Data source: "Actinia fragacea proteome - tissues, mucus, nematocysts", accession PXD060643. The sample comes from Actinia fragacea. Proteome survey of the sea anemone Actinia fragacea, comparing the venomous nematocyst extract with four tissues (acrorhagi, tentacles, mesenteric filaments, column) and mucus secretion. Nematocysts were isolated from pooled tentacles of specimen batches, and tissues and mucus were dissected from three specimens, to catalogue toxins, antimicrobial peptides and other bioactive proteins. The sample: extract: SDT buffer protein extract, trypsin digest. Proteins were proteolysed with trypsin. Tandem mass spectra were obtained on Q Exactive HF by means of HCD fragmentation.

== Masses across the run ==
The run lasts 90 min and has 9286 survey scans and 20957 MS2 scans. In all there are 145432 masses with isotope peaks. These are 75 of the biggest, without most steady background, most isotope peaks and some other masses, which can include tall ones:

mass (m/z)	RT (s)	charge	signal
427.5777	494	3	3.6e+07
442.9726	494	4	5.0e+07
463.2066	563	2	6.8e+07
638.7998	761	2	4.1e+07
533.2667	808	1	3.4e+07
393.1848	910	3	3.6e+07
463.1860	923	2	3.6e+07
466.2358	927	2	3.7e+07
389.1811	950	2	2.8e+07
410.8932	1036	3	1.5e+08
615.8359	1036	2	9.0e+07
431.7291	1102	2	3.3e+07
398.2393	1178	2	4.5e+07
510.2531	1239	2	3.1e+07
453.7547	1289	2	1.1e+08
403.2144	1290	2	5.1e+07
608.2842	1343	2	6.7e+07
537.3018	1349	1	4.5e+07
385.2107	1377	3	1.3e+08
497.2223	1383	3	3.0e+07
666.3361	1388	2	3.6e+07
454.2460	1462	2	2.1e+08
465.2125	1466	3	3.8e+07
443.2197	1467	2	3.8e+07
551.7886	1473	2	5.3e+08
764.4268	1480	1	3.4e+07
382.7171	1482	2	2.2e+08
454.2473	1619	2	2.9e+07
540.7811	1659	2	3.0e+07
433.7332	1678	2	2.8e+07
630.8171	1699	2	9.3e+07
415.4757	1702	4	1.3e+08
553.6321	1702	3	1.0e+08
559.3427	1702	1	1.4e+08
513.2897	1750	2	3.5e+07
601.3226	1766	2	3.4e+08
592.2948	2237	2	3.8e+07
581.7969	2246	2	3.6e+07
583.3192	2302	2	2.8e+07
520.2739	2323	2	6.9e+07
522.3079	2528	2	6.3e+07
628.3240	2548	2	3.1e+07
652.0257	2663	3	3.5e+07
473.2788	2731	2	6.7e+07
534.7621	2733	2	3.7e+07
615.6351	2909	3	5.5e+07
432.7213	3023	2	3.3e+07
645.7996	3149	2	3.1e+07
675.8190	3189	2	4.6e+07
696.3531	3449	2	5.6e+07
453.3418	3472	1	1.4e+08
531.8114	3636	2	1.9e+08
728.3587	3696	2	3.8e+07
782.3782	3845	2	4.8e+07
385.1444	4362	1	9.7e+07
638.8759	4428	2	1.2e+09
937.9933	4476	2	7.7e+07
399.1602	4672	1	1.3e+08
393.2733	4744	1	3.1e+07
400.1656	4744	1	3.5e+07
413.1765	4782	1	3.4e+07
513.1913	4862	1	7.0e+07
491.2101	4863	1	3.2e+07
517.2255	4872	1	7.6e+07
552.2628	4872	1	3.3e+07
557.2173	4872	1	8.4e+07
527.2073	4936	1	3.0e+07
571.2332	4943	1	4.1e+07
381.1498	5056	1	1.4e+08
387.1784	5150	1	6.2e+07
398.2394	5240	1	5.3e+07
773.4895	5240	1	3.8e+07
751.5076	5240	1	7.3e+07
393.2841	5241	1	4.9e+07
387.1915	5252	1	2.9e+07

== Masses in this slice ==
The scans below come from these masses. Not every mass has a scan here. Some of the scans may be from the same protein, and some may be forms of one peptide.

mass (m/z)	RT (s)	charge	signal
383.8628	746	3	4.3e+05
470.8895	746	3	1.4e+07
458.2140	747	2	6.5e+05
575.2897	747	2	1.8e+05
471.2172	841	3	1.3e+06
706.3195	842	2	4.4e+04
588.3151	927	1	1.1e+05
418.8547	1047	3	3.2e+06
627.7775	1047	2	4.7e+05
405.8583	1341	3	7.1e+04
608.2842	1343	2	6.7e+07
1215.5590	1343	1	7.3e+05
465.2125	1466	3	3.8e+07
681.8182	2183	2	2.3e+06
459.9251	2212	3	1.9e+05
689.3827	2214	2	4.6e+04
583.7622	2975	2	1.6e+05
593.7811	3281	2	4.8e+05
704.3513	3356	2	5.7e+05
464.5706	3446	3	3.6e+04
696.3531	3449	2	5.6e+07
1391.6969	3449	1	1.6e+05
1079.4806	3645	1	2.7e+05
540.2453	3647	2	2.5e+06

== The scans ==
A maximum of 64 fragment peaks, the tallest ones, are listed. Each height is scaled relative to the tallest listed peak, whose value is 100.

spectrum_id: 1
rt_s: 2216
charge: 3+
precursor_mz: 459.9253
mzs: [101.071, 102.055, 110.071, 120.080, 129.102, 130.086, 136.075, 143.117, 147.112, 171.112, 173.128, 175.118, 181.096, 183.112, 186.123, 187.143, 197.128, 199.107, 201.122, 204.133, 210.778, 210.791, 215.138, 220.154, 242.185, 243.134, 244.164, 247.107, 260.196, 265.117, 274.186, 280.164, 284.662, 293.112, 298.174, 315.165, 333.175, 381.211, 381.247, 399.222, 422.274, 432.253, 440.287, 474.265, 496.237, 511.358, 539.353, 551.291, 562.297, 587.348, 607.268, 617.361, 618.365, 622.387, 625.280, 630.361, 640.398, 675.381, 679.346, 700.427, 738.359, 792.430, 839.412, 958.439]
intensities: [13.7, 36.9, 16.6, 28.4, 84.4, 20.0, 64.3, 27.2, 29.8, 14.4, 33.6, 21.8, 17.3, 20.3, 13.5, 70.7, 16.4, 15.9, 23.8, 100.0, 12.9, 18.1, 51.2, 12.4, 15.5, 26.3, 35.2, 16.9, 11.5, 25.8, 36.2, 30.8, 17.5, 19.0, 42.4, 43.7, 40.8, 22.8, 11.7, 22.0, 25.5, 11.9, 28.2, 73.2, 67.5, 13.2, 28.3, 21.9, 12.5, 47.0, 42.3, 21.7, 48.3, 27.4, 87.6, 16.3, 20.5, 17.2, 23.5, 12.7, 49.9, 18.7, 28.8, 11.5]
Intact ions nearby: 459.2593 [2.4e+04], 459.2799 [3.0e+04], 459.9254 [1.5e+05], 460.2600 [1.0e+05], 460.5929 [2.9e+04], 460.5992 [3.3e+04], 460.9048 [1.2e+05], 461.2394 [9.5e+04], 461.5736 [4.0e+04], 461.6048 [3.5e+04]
Peaks accounted for:
147.112: y1 +K
204.133: y2 +G
333.175: y3 +E
496.237: y4 +Y
625.280: y5 +E
738.359: y6 +L
839.412: y7 +T
242.185: b2 +KL
440.287: b4 +PT
539.353: b5 +V
640.398: b6 +T
129.102: y1-H2O
130.086: y1-NH3
186.123: y2-H2O
315.165: y3-H2O
607.268: y5-H2O
422.274: b4-H2O
622.387: b6-H2O
511.358: a5
280.164: int(PTV-H2O)
298.174: int(PTV)
399.222: int(PTVT)
102.055: E immonium
136.075: Y immonium
Putative peptide: KLPTVTLEYEGK 99%

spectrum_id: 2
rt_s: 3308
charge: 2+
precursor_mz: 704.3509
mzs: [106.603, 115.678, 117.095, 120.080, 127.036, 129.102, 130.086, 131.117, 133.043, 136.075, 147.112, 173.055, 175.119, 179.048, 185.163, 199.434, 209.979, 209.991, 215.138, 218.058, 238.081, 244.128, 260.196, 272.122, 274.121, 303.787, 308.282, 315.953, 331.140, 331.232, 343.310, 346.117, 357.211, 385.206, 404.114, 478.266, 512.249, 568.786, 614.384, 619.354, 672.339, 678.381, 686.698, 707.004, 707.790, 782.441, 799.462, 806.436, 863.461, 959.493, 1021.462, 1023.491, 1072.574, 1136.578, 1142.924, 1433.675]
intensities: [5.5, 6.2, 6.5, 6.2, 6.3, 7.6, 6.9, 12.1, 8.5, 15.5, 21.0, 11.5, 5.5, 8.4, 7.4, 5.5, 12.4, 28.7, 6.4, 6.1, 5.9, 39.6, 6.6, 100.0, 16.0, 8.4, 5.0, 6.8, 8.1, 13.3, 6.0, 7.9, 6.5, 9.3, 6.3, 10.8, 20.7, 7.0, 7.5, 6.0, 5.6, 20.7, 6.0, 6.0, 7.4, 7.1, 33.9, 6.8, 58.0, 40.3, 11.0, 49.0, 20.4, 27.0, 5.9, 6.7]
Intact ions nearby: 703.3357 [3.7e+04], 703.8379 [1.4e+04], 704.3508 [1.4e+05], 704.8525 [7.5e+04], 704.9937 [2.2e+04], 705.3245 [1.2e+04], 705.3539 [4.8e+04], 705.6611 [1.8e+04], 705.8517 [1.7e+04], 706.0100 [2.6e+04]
Peaks accounted for:
147.112: y1 +K
260.196: y2 +L
331.232: y3 +A
478.266: y4 +M[Oxidation]
678.381: y6 +SL
806.436: y7 +Q
863.461: y8 +G
1023.491: y9 +C[Carbamidomethyl]
512.249: y9++
1136.578: y10 +L
568.786: y10++
173.055: b2 +DG
272.122: b3 +V
385.206: b4 +L
129.102: y1-H2O
130.086: y1-NH3
614.384: y6-CH4SO
799.462: y8-CH4SO
959.493: y9-CH4SO
1072.574: y10-CH4SO
244.128: a3
357.211: a4
218.058: int(C[Carbamidomethyl]G)
274.121: int(LC[Carbamidomethyl])
331.140: int(LC[Carbamidomethyl]G)
346.117: int(C[Carbamidomethyl]GQ)
133.043: C(cam) immonium
Putative peptide: DGVLC[Carbamidomethyl]GQSLM[Oxidation]ALK 99%

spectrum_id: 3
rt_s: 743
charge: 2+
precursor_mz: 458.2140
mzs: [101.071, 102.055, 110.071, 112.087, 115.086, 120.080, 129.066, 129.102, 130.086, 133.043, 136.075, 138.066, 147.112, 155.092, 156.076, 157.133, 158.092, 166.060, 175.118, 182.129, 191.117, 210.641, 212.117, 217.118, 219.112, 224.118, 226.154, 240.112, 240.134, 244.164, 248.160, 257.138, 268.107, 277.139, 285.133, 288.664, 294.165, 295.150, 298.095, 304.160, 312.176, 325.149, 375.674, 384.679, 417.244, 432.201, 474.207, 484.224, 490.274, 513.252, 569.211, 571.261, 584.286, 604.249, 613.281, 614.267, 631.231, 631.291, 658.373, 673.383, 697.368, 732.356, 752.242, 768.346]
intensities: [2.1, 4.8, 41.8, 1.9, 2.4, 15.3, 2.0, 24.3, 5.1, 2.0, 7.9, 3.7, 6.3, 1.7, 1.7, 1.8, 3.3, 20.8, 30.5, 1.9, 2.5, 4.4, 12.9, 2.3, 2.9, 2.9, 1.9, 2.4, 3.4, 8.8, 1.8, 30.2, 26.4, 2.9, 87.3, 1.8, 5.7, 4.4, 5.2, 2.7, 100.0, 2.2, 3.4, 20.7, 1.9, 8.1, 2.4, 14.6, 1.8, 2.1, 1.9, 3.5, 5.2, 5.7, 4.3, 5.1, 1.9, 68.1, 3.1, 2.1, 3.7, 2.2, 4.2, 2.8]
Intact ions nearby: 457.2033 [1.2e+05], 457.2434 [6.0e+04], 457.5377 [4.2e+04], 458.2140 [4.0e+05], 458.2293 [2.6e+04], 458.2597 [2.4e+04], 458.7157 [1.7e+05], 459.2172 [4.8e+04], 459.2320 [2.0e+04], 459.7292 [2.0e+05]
Peaks accounted for:
175.118: y1 +R
312.176: y2 +H
484.224: y4 +GD
631.291: y5 +F
768.346: y6 +H
384.679: y6++
285.133: b2 +FH
432.201: b3 +F
604.249: b5 +GD
158.092: y1-NH3
294.165: y2-H2O
295.150: y2-NH3
613.281: y5-H2O
614.267: y5-NH3
375.674: y6-H2O++
257.138: a2
110.071: H immonium
112.087: R-NH3 immonium
120.080: F immonium
Putative peptide: FHFGDHR 99%

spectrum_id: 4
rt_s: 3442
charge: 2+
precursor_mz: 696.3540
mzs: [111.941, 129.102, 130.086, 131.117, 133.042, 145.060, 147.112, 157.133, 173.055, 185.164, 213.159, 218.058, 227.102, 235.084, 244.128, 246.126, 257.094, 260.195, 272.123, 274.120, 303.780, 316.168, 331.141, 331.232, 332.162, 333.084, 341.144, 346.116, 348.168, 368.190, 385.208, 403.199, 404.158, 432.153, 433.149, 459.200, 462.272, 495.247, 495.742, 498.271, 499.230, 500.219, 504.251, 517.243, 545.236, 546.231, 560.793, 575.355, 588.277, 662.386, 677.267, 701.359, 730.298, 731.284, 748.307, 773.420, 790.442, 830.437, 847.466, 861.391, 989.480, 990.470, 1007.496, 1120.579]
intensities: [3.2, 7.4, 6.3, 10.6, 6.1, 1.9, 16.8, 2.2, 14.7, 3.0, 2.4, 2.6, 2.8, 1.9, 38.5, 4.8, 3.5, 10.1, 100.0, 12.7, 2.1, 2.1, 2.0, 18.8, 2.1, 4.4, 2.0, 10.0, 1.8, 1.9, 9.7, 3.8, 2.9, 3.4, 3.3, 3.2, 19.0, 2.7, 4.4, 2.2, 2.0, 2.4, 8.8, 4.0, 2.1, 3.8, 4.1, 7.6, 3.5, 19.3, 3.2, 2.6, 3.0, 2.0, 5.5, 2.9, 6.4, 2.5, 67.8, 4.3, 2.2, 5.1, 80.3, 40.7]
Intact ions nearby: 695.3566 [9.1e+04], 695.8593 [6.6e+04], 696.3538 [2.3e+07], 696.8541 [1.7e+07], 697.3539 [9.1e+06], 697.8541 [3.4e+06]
Against scan 2, this peptide measures about 15.99 Da lighter. Shared peaks include scan 2's b2, b3, b4, y1, y2 and y3. Moved by the same mass: that scan's y4 to 462.272, y6 to 662.386, y7 to 790.442, y8 to 847.466, y9 to 1007.496.
Peaks accounted for:
147.112: y1 +K
260.195: y2 +L
331.232: y3 +A
462.272: y4 +M
575.355: y5 +L
662.386: y6 +S
790.442: y7 +Q
847.466: y8 +G
1007.496: y9 +C[Carbamidomethyl]
504.251: y9++
1120.579: y10 +L
560.793: y10++
173.055: b2 +DG
272.123: b3 +V
385.208: b4 +L
545.236: b5 +C[Carbamidomethyl]
129.102: y1-H2O
130.086: y1-NH3
773.420: y7-NH3
830.437: y8-NH3
989.480: y9-H2O
990.470: y9-NH3
495.247: y9-H2O++
495.742: y9-NH3++
145.060: a2
244.128: a3
517.243: a5
185.164: int(VL-CO)
213.159: int(VL)
218.058: int(C[Carbamidomethyl]G)
246.126: int(LC[Carbamidomethyl]-CO)
274.120: int(LC[Carbamidomethyl])
316.168: int(LMA)
331.141: int(LC[Carbamidomethyl]G)
332.162: int(SLM)
346.116: int(C[Carbamidomethyl]GQ)
403.199: int(SLMA)
433.149: int(C[Carbamidomethyl]GQS)
459.200: int(LC[Carbamidomethyl]GQ)
133.042: C(cam) immonium
Putative peptide: DGVLC[Carbamidomethyl]GQSLMALK 99%

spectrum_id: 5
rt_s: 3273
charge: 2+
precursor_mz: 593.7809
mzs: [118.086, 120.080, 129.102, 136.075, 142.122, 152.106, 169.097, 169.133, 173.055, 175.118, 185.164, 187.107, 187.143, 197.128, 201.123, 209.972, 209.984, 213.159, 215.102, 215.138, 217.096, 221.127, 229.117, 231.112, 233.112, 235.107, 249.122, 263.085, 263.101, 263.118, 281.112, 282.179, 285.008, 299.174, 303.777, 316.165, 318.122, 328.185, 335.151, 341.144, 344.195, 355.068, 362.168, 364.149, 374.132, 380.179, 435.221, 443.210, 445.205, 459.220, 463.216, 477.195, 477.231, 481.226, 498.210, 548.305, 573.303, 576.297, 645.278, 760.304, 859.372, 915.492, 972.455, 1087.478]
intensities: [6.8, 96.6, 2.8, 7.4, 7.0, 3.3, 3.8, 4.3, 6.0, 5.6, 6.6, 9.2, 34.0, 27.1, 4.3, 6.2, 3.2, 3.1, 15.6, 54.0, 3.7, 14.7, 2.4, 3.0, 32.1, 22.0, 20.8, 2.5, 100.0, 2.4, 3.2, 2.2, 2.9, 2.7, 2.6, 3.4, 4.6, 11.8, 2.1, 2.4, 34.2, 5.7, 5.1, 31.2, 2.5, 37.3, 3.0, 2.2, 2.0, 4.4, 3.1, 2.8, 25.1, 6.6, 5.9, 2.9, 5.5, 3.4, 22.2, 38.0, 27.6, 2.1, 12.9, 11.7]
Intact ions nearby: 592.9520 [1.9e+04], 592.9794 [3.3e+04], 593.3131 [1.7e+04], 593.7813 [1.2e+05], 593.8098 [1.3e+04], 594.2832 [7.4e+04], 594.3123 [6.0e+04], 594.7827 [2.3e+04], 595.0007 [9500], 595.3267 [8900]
Peaks accounted for:
175.118: y1 +R
335.151: y2 +C[Carbamidomethyl]
498.210: y3 +Y
645.278: y4 +F
760.304: y5 +D
859.372: y6 +V
972.455: y7 +I
1087.478: y8 +D
215.102: b2 +VD
328.185: b3 +I
318.122: y2-NH3
187.107: a2
362.168: int(VDF)
443.210: int(DIVD)
120.080: F immonium
136.075: Y immonium
Putative peptide: VDIVDFYC[Carbamidomethyl]R 99%

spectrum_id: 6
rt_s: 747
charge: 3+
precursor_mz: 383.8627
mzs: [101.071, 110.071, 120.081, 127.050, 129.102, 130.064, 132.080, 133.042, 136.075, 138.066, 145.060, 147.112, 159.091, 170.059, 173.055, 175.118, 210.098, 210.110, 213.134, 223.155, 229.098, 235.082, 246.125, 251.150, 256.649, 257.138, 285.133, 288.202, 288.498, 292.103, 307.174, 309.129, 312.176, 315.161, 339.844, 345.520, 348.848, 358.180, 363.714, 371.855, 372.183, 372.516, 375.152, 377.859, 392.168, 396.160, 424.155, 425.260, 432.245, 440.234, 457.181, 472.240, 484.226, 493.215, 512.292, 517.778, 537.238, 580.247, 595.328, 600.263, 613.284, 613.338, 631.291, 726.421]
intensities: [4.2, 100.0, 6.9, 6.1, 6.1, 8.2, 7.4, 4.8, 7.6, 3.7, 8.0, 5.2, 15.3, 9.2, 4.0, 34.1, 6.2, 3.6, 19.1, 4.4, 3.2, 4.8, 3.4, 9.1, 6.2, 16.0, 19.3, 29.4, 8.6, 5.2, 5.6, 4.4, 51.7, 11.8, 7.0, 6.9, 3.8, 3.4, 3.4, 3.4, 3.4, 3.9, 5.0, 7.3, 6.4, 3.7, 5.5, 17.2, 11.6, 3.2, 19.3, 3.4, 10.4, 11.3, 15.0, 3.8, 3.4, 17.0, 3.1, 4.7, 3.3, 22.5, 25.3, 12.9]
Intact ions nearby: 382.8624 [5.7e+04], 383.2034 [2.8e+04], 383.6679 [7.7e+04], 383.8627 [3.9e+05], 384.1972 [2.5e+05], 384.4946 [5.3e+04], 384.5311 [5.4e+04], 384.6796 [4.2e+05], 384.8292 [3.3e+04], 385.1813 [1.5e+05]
Peaks accounted for:
175.118: y1 +R
288.202: y2 +L
425.260: y3 +H
213.134: y3++
512.292: y4 +S
256.649: y4++
613.338: y5 +T
307.174: y5++
726.421: y6 +L
363.714: y6++
432.245: y7++ +H
288.498: y7+++
517.778: y9++ +GN
345.520: y9+++
173.055: b2 +DG
424.155: b4 +NH
537.238: b5 +L
595.328: y5-H2O
145.060: a2
396.160: a4
377.859: prec-H2O+++
223.155: int(HL-CO)
251.150: int(HL)
309.129: int(GNH)
110.071: H immonium
Putative peptide: DGNHLTSHLR 99%

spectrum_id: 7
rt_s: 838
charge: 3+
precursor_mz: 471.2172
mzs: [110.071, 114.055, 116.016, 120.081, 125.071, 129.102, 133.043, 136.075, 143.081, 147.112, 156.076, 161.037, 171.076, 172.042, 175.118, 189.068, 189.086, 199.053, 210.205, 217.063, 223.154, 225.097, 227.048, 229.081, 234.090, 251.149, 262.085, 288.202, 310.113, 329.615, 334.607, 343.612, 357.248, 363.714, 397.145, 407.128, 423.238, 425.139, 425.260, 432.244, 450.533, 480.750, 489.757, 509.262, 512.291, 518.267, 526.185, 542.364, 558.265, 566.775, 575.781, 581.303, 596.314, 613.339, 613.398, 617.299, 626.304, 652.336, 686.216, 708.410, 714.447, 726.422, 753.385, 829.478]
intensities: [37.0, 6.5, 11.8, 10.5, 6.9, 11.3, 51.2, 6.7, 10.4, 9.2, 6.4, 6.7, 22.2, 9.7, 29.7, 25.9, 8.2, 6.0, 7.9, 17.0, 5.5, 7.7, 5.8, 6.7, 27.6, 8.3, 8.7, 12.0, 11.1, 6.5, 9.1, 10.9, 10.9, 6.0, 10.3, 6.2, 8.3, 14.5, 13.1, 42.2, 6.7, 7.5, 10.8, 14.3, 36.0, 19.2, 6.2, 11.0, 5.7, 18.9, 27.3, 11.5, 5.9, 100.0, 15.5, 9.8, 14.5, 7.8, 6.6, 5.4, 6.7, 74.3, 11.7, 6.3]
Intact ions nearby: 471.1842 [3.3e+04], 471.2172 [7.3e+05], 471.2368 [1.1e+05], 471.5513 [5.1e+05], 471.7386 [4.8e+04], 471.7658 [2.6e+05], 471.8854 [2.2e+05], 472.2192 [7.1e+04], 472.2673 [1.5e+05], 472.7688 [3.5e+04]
Compared with scan 6, this peptide measures about 262.06 Da heavier. The peaks in common include scan 6's y1, y2, y3, y4, y5, y6, y6++ and y7++. Shifted by that mass: that scan's b4 to 686.216 (b6 here).
Peaks accounted for:
175.118: y1 +R
288.202: y2 +L
425.260: y3 +H
512.291: y4 +S
613.339: y5 +T
726.422: y6 +L
363.714: y6++
432.244: y7++ +H
489.757: y8++ +N[Deamidated]
518.267: y9++ +G
575.781: y10++ +D
626.304: y11++ +T
262.085: b2 +C[Carbamidomethyl]T
686.216: b6
343.612: b6++
596.314: y5-NH3
708.410: y6-H2O
423.238: y7-H2O++
480.750: y8-H2O++
509.262: y9-H2O++
566.775: y10-H2O++
617.299: y11-H2O++
334.607: b6-H2O++
133.043: a1
234.090: a2
171.076: int(TS-H2O)
189.086: int(TS)
223.154: int(HL-CO)
225.097: int(SH)
251.149: int(HL)
310.113: int(GN[Deamidated]H)
425.139: int(DGN[Deamidated]H)
110.071: H immonium
Putative peptide: C[Carbamidomethyl]TDGN[Deamidated]HLTSHLR 99%

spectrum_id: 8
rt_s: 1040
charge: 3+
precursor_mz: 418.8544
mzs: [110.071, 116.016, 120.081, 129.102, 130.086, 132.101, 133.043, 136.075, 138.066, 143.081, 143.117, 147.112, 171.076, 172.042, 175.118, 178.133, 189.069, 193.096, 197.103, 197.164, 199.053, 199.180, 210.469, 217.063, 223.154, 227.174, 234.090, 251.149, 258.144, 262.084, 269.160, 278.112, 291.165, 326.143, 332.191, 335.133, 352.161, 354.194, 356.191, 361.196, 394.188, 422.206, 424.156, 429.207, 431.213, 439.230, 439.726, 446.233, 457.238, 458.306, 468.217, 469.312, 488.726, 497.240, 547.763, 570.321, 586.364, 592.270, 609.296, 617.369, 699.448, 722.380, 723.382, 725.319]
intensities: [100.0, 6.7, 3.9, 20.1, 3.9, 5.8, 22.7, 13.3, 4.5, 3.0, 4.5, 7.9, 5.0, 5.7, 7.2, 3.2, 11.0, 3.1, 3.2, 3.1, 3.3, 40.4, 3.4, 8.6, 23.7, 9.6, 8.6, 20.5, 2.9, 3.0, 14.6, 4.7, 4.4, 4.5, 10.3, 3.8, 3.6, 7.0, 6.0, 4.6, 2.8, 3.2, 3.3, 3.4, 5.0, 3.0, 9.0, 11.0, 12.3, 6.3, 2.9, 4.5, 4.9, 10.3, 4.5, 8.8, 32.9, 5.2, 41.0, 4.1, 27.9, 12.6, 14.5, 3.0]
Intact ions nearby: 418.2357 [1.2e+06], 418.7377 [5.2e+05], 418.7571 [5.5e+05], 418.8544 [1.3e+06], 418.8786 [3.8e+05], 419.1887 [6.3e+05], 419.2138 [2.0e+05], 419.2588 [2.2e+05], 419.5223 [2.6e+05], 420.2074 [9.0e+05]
Against scan 7, the neutral mass is about 157.09 Da lighter. Recurring here: scan 7's b2. Moved by the same mass, divided by the ion's charge: scan 7's y9++ to 439.726 (y8++ here), y10++ to 497.240 (y9++ here), y11++ to 547.763 (y10++ here).
Peaks accounted for:
132.101: y1 +L
269.160: y2 +H
356.191: y3 +S
457.238: y4 +T
570.321: y5 +L
354.194: y6++ +H
439.726: y8++ +GN
497.240: y9++ +D
547.763: y10++ +T
262.084: b2 +C[Carbamidomethyl]T
251.149: y2-H2O
439.230: y4-H2O
431.213: y8-NH3++
488.726: y9-NH3++
133.043: a1
234.090: a2
326.143: int(TSH)
424.156: int(DGNH)
110.071: H immonium
Putative peptide: C[Carbamidomethyl]TDGNHLTSHL 99%

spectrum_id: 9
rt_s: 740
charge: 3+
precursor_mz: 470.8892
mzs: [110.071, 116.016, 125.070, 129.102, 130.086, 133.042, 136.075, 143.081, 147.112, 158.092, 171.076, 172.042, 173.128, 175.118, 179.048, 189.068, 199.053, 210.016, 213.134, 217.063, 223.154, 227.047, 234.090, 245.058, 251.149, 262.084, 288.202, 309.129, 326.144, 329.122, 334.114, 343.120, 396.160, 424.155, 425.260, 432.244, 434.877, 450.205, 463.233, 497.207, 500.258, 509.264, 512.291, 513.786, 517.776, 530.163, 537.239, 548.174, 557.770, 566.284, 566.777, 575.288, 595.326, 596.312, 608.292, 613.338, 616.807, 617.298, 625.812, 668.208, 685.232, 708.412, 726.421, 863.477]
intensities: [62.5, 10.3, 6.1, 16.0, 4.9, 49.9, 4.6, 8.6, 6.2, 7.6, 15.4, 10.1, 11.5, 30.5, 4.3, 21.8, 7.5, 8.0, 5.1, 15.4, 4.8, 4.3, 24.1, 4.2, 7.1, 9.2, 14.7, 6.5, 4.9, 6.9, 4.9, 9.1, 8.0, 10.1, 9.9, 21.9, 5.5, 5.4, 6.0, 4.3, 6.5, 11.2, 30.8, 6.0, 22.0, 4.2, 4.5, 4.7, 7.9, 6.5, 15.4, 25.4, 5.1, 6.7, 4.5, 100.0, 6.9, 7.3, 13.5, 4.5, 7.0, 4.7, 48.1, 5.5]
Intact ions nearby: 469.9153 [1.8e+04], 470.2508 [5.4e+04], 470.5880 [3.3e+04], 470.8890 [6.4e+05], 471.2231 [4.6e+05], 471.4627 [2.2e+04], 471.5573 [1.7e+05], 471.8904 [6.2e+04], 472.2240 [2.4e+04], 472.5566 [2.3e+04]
Relative to scan 7, the neutral mass is about 0.98 Da lighter. The peaks in common include scan 7's b2, y1, y2, y3, y4, y5, y6 and y7++. Shifted by that mass, divided by the ion's charge: scan 7's b6 to 685.232, b6++ to 343.120, y9++ to 517.776, y10++ to 575.288, y11++ to 625.812.
Peaks accounted for:
175.118: y1 +R
288.202: y2 +L
425.260: y3 +H
213.134: y3++
512.291: y4 +S
613.338: y5 +T
726.421: y6 +L
863.477: y7 +H
432.244: y7++
517.776: y9++ +GN
575.288: y10++ +D
625.812: y11++ +T
262.084: b2 +C[Carbamidomethyl]T
548.174: b5 +DGN
685.232: b6 +H
343.120: b6++
158.092: y1-NH3
595.326: y5-H2O
596.312: y5-NH3
708.412: y6-H2O
509.264: y9-NH3++
566.284: y10-H2O++
566.777: y10-NH3++
616.807: y11-H2O++
617.298: y11-NH3++
530.163: b5-H2O
668.208: b6-NH3
334.114: b6-H2O++
133.042: a1
234.090: a2
223.154: int(HL-CO)
251.149: int(HL)
309.129: int(GNH)
326.144: int(TSH)
424.155: int(DGNH)
110.071: H immonium
Putative peptide: C[Carbamidomethyl]TDGNHLTSHLR 99%

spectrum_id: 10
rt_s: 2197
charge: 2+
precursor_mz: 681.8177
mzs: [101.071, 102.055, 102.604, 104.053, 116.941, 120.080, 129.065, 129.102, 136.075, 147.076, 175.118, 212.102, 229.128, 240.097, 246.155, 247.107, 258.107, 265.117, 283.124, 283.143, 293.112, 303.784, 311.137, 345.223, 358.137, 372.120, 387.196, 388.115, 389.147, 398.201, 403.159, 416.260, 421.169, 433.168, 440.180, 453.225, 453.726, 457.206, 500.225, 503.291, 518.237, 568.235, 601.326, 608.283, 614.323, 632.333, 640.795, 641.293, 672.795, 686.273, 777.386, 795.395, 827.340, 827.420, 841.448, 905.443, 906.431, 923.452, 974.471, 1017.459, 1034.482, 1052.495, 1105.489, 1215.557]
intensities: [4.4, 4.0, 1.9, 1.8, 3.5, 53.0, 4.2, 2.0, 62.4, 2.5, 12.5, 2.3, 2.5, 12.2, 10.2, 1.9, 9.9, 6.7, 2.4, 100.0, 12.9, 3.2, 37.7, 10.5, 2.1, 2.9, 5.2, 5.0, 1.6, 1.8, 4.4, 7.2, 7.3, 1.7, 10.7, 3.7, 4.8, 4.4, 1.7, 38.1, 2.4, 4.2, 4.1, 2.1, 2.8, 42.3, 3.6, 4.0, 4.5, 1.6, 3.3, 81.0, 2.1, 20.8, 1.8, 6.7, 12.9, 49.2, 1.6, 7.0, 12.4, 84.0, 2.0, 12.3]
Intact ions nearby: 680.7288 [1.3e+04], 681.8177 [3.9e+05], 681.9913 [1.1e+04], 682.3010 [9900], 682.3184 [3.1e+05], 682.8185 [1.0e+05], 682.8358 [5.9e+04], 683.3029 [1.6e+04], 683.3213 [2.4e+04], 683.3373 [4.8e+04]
Peaks accounted for:
175.118: y1 +R
246.155: y2 +A
345.223: y3 +V
416.260: y4 +A
503.291: y5 +S
632.333: y6 +E
795.395: y7 +Y
398.201: y7++
923.452: y8 +Q
1052.495: y9 +E
1215.557: y10 +Y
608.283: y10++
311.137: b2 +FY
440.180: b3 +E
568.235: b4 +Q
229.128: y2-NH3
614.323: y6-H2O
777.386: y7-H2O
905.443: y8-H2O
906.431: y8-NH3
453.225: y8-H2O++
1034.482: y9-H2O
518.237: y9-NH3++
283.143: a2
265.117: int(YE-CO)
293.112: int(YE)
403.159: int(YEQ-H2O)
421.169: int(YEQ)
101.071: Q immonium
102.055: E immonium
120.080: F immonium
136.075: Y immonium
Putative peptide: FYEQYESAVAR 99%
Another precursor seems to contribute: QEM[Oxidation]MPETLPDR, 2+, precursor 681.80. Ions: b2 258.107, y3 387.196, y5 601.326, y7 827.420, y9 1105.489

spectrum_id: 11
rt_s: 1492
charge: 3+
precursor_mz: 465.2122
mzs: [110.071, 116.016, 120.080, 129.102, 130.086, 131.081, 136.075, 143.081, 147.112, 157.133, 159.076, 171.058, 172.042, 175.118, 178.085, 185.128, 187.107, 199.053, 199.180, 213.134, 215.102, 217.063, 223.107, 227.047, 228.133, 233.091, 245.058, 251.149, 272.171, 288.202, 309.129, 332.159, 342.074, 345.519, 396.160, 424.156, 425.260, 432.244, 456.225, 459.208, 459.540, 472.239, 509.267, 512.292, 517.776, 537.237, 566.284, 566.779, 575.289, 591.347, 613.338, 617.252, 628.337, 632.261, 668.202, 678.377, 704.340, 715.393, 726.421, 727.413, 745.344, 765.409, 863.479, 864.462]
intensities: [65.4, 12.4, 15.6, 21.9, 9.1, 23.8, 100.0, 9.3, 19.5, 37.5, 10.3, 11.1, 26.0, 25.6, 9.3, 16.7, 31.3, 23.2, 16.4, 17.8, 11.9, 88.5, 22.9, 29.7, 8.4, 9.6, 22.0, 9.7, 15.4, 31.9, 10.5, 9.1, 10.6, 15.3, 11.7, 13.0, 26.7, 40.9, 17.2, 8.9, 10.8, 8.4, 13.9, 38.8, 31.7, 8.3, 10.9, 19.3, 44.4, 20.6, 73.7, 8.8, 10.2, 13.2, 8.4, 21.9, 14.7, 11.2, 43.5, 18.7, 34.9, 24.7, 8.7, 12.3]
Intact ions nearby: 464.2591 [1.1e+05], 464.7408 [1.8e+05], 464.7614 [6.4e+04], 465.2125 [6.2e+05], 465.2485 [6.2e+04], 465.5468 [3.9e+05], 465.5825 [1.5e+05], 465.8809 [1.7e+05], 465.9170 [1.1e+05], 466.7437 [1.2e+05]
Against scan 9, the neutral mass is about 17.03 Da lighter. Shared peaks include that scan's y3++, y4, y5, y6, y7, y7++, y9++ and y10++. Shifted by that mass: that scan's b2 to 245.058, b6 to 668.202.
Peaks accounted for:
175.118: y1 +R
288.202: y2 +L
425.260: y3 +H
213.134: y3++
512.292: y4 +S
613.338: y5 +T
726.421: y6 +L
863.479: y7 +H
432.244: y7++
517.776: y9++ +GN
345.519: y9+++
575.289: y10++ +D
245.058: b2 +C[Pyro-carbamidomethyl]T
668.202: b6
509.267: y9-NH3++
566.284: y10-H2O++
566.779: y10-NH3++
227.047: b2-H2O
342.074: b3-H2O
116.016: a1
217.063: a2
459.208: prec-H2O+++
459.540: prec-NH3+++
251.149: int(HL)
309.129: int(GNH)
424.156: int(DGNH)
110.071: H immonium
Putative peptide: C[Pyro-carbamidomethyl]TDGNHLTSHLR 75%; or none of these 25%

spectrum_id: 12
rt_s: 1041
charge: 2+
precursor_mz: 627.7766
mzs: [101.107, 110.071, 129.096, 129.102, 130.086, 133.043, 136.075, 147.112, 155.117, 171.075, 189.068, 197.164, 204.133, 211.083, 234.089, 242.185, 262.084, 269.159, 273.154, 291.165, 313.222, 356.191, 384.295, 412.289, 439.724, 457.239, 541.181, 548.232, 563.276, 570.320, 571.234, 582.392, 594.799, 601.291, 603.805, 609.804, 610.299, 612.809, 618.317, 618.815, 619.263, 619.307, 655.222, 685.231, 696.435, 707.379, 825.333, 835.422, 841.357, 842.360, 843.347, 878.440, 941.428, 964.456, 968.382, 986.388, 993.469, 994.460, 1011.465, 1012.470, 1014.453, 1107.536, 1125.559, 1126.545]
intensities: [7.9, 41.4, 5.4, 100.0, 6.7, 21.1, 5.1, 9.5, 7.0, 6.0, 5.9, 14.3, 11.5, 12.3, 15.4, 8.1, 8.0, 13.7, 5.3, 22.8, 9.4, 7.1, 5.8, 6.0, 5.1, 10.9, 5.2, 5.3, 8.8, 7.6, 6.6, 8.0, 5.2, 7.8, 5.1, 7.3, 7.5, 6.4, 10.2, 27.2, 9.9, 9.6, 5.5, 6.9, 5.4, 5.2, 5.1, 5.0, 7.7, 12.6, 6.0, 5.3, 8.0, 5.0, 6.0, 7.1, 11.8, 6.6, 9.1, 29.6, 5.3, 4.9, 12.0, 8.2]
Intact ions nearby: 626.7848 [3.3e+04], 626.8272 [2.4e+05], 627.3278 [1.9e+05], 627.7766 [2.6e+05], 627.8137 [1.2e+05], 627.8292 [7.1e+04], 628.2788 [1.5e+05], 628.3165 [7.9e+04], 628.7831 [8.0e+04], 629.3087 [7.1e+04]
The same neutral mass as scan 8, in a different charge state and at about the same time. Recurring here: scan 8's b2, y2, y3, y4, y5 and y8++.
Peaks accounted for:
269.159: y2 +HL
356.191: y3 +S
457.239: y4 +T
570.320: y5 +L
707.379: y6 +H
878.440: y8 +GN
439.724: y8++
993.469: y9 +D
262.084: b2 +C[Carbamidomethyl]T
685.231: b6
986.388: b9 +LTS
968.382: b9-H2O
133.043: a1
234.089: a2
619.263: prec-NH3++
110.071: H immonium
Putative peptide: C[Carbamidomethyl]TDGNHLTSHL 99%

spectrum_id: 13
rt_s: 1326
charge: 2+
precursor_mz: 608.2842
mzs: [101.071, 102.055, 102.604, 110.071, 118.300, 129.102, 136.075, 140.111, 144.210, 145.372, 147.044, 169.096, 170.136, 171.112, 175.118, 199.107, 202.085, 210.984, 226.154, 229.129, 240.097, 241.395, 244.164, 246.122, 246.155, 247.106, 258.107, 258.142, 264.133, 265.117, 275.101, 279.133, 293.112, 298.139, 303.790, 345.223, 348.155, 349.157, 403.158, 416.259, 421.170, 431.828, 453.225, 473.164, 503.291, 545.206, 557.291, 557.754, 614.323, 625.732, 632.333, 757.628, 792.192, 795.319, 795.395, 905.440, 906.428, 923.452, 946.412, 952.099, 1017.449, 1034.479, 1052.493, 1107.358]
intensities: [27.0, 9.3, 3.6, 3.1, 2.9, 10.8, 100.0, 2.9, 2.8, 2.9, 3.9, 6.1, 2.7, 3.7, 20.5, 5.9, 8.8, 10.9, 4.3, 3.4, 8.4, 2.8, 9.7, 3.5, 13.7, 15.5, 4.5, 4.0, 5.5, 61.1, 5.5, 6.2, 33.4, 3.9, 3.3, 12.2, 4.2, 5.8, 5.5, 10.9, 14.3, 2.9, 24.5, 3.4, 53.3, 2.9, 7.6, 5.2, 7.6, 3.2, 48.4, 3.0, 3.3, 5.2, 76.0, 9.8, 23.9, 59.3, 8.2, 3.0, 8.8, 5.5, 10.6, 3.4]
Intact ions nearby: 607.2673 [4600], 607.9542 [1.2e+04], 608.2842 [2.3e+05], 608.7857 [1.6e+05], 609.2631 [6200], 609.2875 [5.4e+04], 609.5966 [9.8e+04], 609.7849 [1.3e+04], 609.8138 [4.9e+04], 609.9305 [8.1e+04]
Against scan 10, this peptide measures about 147.07 Da lighter. The peaks in common include scan 10's y2, y3, y4, y5, y6, y7, y8 and y9. Moved by the same mass: that scan's b3 to 293.112 (b2 here), b4 to 421.170 (b3 here).
Peaks accounted for:
175.118: y1 +R
246.155: y2 +A
345.223: y3 +V
416.259: y4 +A
503.291: y5 +S
632.333: y6 +E
795.395: y7 +Y
923.452: y8 +Q
1052.493: y9 +E
293.112: b2 +YE
421.170: b3 +Q
229.129: y2-NH3
614.323: y6-H2O
905.440: y8-H2O
906.428: y8-NH3
453.225: y8-H2O++
1034.479: y9-H2O
275.101: b2-H2O
403.158: b3-H2O
265.117: a2
171.112: int(AV)
240.097: int(EQ-H2O)
258.107: int(EQ)
258.142: int(SAV)
101.071: Q immonium
102.055: E immonium
136.075: Y immonium
Putative peptide: YEQYESAVAR 99%

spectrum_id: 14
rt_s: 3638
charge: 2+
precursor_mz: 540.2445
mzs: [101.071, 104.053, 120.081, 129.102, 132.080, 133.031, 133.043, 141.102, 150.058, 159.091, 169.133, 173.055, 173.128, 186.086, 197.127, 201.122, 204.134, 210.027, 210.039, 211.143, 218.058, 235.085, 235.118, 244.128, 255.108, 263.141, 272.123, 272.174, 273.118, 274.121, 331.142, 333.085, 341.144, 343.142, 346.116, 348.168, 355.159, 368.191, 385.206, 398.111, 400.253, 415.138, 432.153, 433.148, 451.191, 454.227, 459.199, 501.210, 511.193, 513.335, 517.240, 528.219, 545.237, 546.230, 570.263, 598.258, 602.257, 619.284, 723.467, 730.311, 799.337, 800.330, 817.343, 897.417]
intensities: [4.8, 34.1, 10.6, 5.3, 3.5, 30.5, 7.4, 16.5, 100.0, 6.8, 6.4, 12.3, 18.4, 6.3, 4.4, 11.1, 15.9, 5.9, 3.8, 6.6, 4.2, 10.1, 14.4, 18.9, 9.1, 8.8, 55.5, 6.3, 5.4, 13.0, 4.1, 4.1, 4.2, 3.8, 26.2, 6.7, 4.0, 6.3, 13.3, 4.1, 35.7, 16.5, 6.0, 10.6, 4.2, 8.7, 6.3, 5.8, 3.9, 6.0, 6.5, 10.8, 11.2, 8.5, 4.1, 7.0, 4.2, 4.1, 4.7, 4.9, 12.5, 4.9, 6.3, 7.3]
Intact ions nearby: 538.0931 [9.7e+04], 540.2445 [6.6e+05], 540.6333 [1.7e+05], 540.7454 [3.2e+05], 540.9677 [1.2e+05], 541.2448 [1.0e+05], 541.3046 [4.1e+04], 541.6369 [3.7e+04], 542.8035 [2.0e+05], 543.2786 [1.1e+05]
Against scan 4, this peptide measures about 312.22 Da lighter. The peaks in common include scan 4's b2, b3, b4 and b5. Shifted by that mass: scan 4's y4 to 150.058 (y1 here), y5 to 263.141 (y2 here).
Peaks accounted for:
150.058: y1 +M
263.141: y2 +L
173.055: b2 +DG
272.123: b3 +V
385.206: b4 +L
545.237: b5 +C[Carbamidomethyl]
602.257: b6 +G
730.311: b7 +Q
817.343: b8 +S
517.240: y5-H2O
799.337: b8-H2O
244.128: a3
255.108: int(GQS-H2O)
273.118: int(GQS)
331.142: int(LC[Carbamidomethyl]G)
346.116: int(C[Carbamidomethyl]GQ)
433.148: int(C[Carbamidomethyl]GQS)
459.199: int(LC[Carbamidomethyl]GQ)
101.071: Q immonium
104.053: M immonium
133.043: C(cam) immonium
Putative peptide: DGVLC[Carbamidomethyl]GQSLM 99%

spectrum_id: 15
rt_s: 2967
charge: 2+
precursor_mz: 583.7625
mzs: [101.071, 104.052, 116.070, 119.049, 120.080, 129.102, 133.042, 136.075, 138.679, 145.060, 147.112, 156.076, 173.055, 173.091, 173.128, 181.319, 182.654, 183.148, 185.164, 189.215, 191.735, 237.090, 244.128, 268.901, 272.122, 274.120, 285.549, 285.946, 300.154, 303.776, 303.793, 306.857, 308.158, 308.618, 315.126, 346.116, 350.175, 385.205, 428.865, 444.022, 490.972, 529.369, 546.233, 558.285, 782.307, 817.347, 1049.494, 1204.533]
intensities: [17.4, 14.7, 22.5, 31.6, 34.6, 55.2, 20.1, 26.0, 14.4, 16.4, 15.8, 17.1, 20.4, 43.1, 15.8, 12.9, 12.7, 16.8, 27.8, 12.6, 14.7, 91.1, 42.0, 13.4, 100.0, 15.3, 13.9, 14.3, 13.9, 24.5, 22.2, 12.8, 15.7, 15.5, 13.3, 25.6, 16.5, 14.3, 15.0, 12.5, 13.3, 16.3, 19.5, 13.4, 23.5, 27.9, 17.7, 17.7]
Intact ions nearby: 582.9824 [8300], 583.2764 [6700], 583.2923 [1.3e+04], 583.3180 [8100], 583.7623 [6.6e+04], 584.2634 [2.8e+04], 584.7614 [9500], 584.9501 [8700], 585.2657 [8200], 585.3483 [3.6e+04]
Against scan 2, this peptide measures about 241.18 Da lighter. The peaks in common include that scan's b2, b3 and b4. Shifted by that mass: that scan's y4 to 237.090 (y2 here), y9 to 782.307 (y7 here).
Peaks accounted for:
237.090: y2 +M[Oxidation]A
350.175: y3 +L
782.307: y7
173.055: b2 +DG
272.122: b3 +V
385.205: b4 +L
817.347: b8
173.091: y2-CH4SO
558.285: y6-CH4SO
145.060: a2
244.128: a3
346.116: int(C[Carbamidomethyl]GQ)
101.071: Q immonium
104.052: M immonium
133.042: C(cam) immonium
Putative peptide: DGVLC[Carbamidomethyl]GQSLM[Oxidation]A 99%

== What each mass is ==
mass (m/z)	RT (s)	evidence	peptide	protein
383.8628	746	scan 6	DGNHLTSHLR	Blue chromoprotein 2 (A0A1D7XF02)
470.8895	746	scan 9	C[Carbamidomethyl]TDGNHLTSHLR	Blue chromoprotein 2 (A0A1D7XF02)
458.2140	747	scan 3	FHFGDHR	Blue chromoprotein 2 (A0A1D7XF02)
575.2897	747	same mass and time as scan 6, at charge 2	DGNHLTSHLR	Blue chromoprotein 2 (A0A1D7XF02)
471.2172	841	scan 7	C[Carbamidomethyl]TDGN[Deamidated]HLTSHLR	Blue chromoprotein 2 (A0A1D7XF02)
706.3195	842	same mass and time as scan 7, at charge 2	C[Carbamidomethyl]TDGN[Deamidated]HLTSHLR	Blue chromoprotein 2 (A0A1D7XF02)
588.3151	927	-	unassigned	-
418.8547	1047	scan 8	C[Carbamidomethyl]TDGNHLTSHL	Blue chromoprotein 2 (A0A1D7XF02)
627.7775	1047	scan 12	C[Carbamidomethyl]TDGNHLTSHL	Blue chromoprotein 2 (A0A1D7XF02)
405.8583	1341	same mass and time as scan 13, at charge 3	YEQYESAVAR	Blue chromoprotein 2 (A0A1D7XF02)
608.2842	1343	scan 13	YEQYESAVAR	Blue chromoprotein 2 (A0A1D7XF02)
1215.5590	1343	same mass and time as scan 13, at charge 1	YEQYESAVAR	Blue chromoprotein 2 (A0A1D7XF02)
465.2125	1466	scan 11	C[Pyro-carbamidomethyl]TDGNHLTSHLR (uncertain)	Blue chromoprotein 2 (A0A1D7XF02), if the peptide is right
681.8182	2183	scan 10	FYEQYESAVAR	Blue chromoprotein 2 (A0A1D7XF02)
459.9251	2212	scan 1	KLPTVTLEYEGK	Chloride intracellular channel exc-4-like (A0A6P8IYY3)
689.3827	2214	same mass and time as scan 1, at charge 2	KLPTVTLEYEGK	Chloride intracellular channel exc-4-like (A0A6P8IYY3)
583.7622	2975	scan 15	DGVLC[Carbamidomethyl]GQSLM[Oxidation]A	Blue chromoprotein 2 (A0A1D7XF02)
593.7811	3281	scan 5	VDIVDFYC[Carbamidomethyl]R	Chloride intracellular channel exc-4-like (A0A6P8IYY3)
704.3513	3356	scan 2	DGVLC[Carbamidomethyl]GQSLM[Oxidation]ALK	Blue chromoprotein 2 (A0A1D7XF02)
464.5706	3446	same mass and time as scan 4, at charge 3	DGVLC[Carbamidomethyl]GQSLMALK	Blue chromoprotein 2 (A0A1D7XF02)
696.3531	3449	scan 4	DGVLC[Carbamidomethyl]GQSLMALK	Blue chromoprotein 2 (A0A1D7XF02)
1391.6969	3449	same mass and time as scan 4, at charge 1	DGVLC[Carbamidomethyl]GQSLMALK	Blue chromoprotein 2 (A0A1D7XF02)
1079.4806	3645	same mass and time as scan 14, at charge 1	DGVLC[Carbamidomethyl]GQSLM	Blue chromoprotein 2 (A0A1D7XF02)
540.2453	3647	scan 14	DGVLC[Carbamidomethyl]GQSLM	Blue chromoprotein 2 (A0A1D7XF02)

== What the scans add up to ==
- Scans 1 and 5: 2 peptides of Chloride intracellular channel exc-4-like (LOC116305270, A0A6P8IYY3, Actinia tenebrosa). These scans cover residues 65-76 and 225-233 of its 254 residues.
- Scans 2, 3, 4, 6, 7, 8, 9, 10, 12, 13, 14 and 15: 9 peptides of Blue chromoprotein 2 (A0A1D7XF02, Actinia tenebrosa). These scans cover residues 151-175, 192-198 and 210-220 of its 232 residues. Scan 11 may belong here too.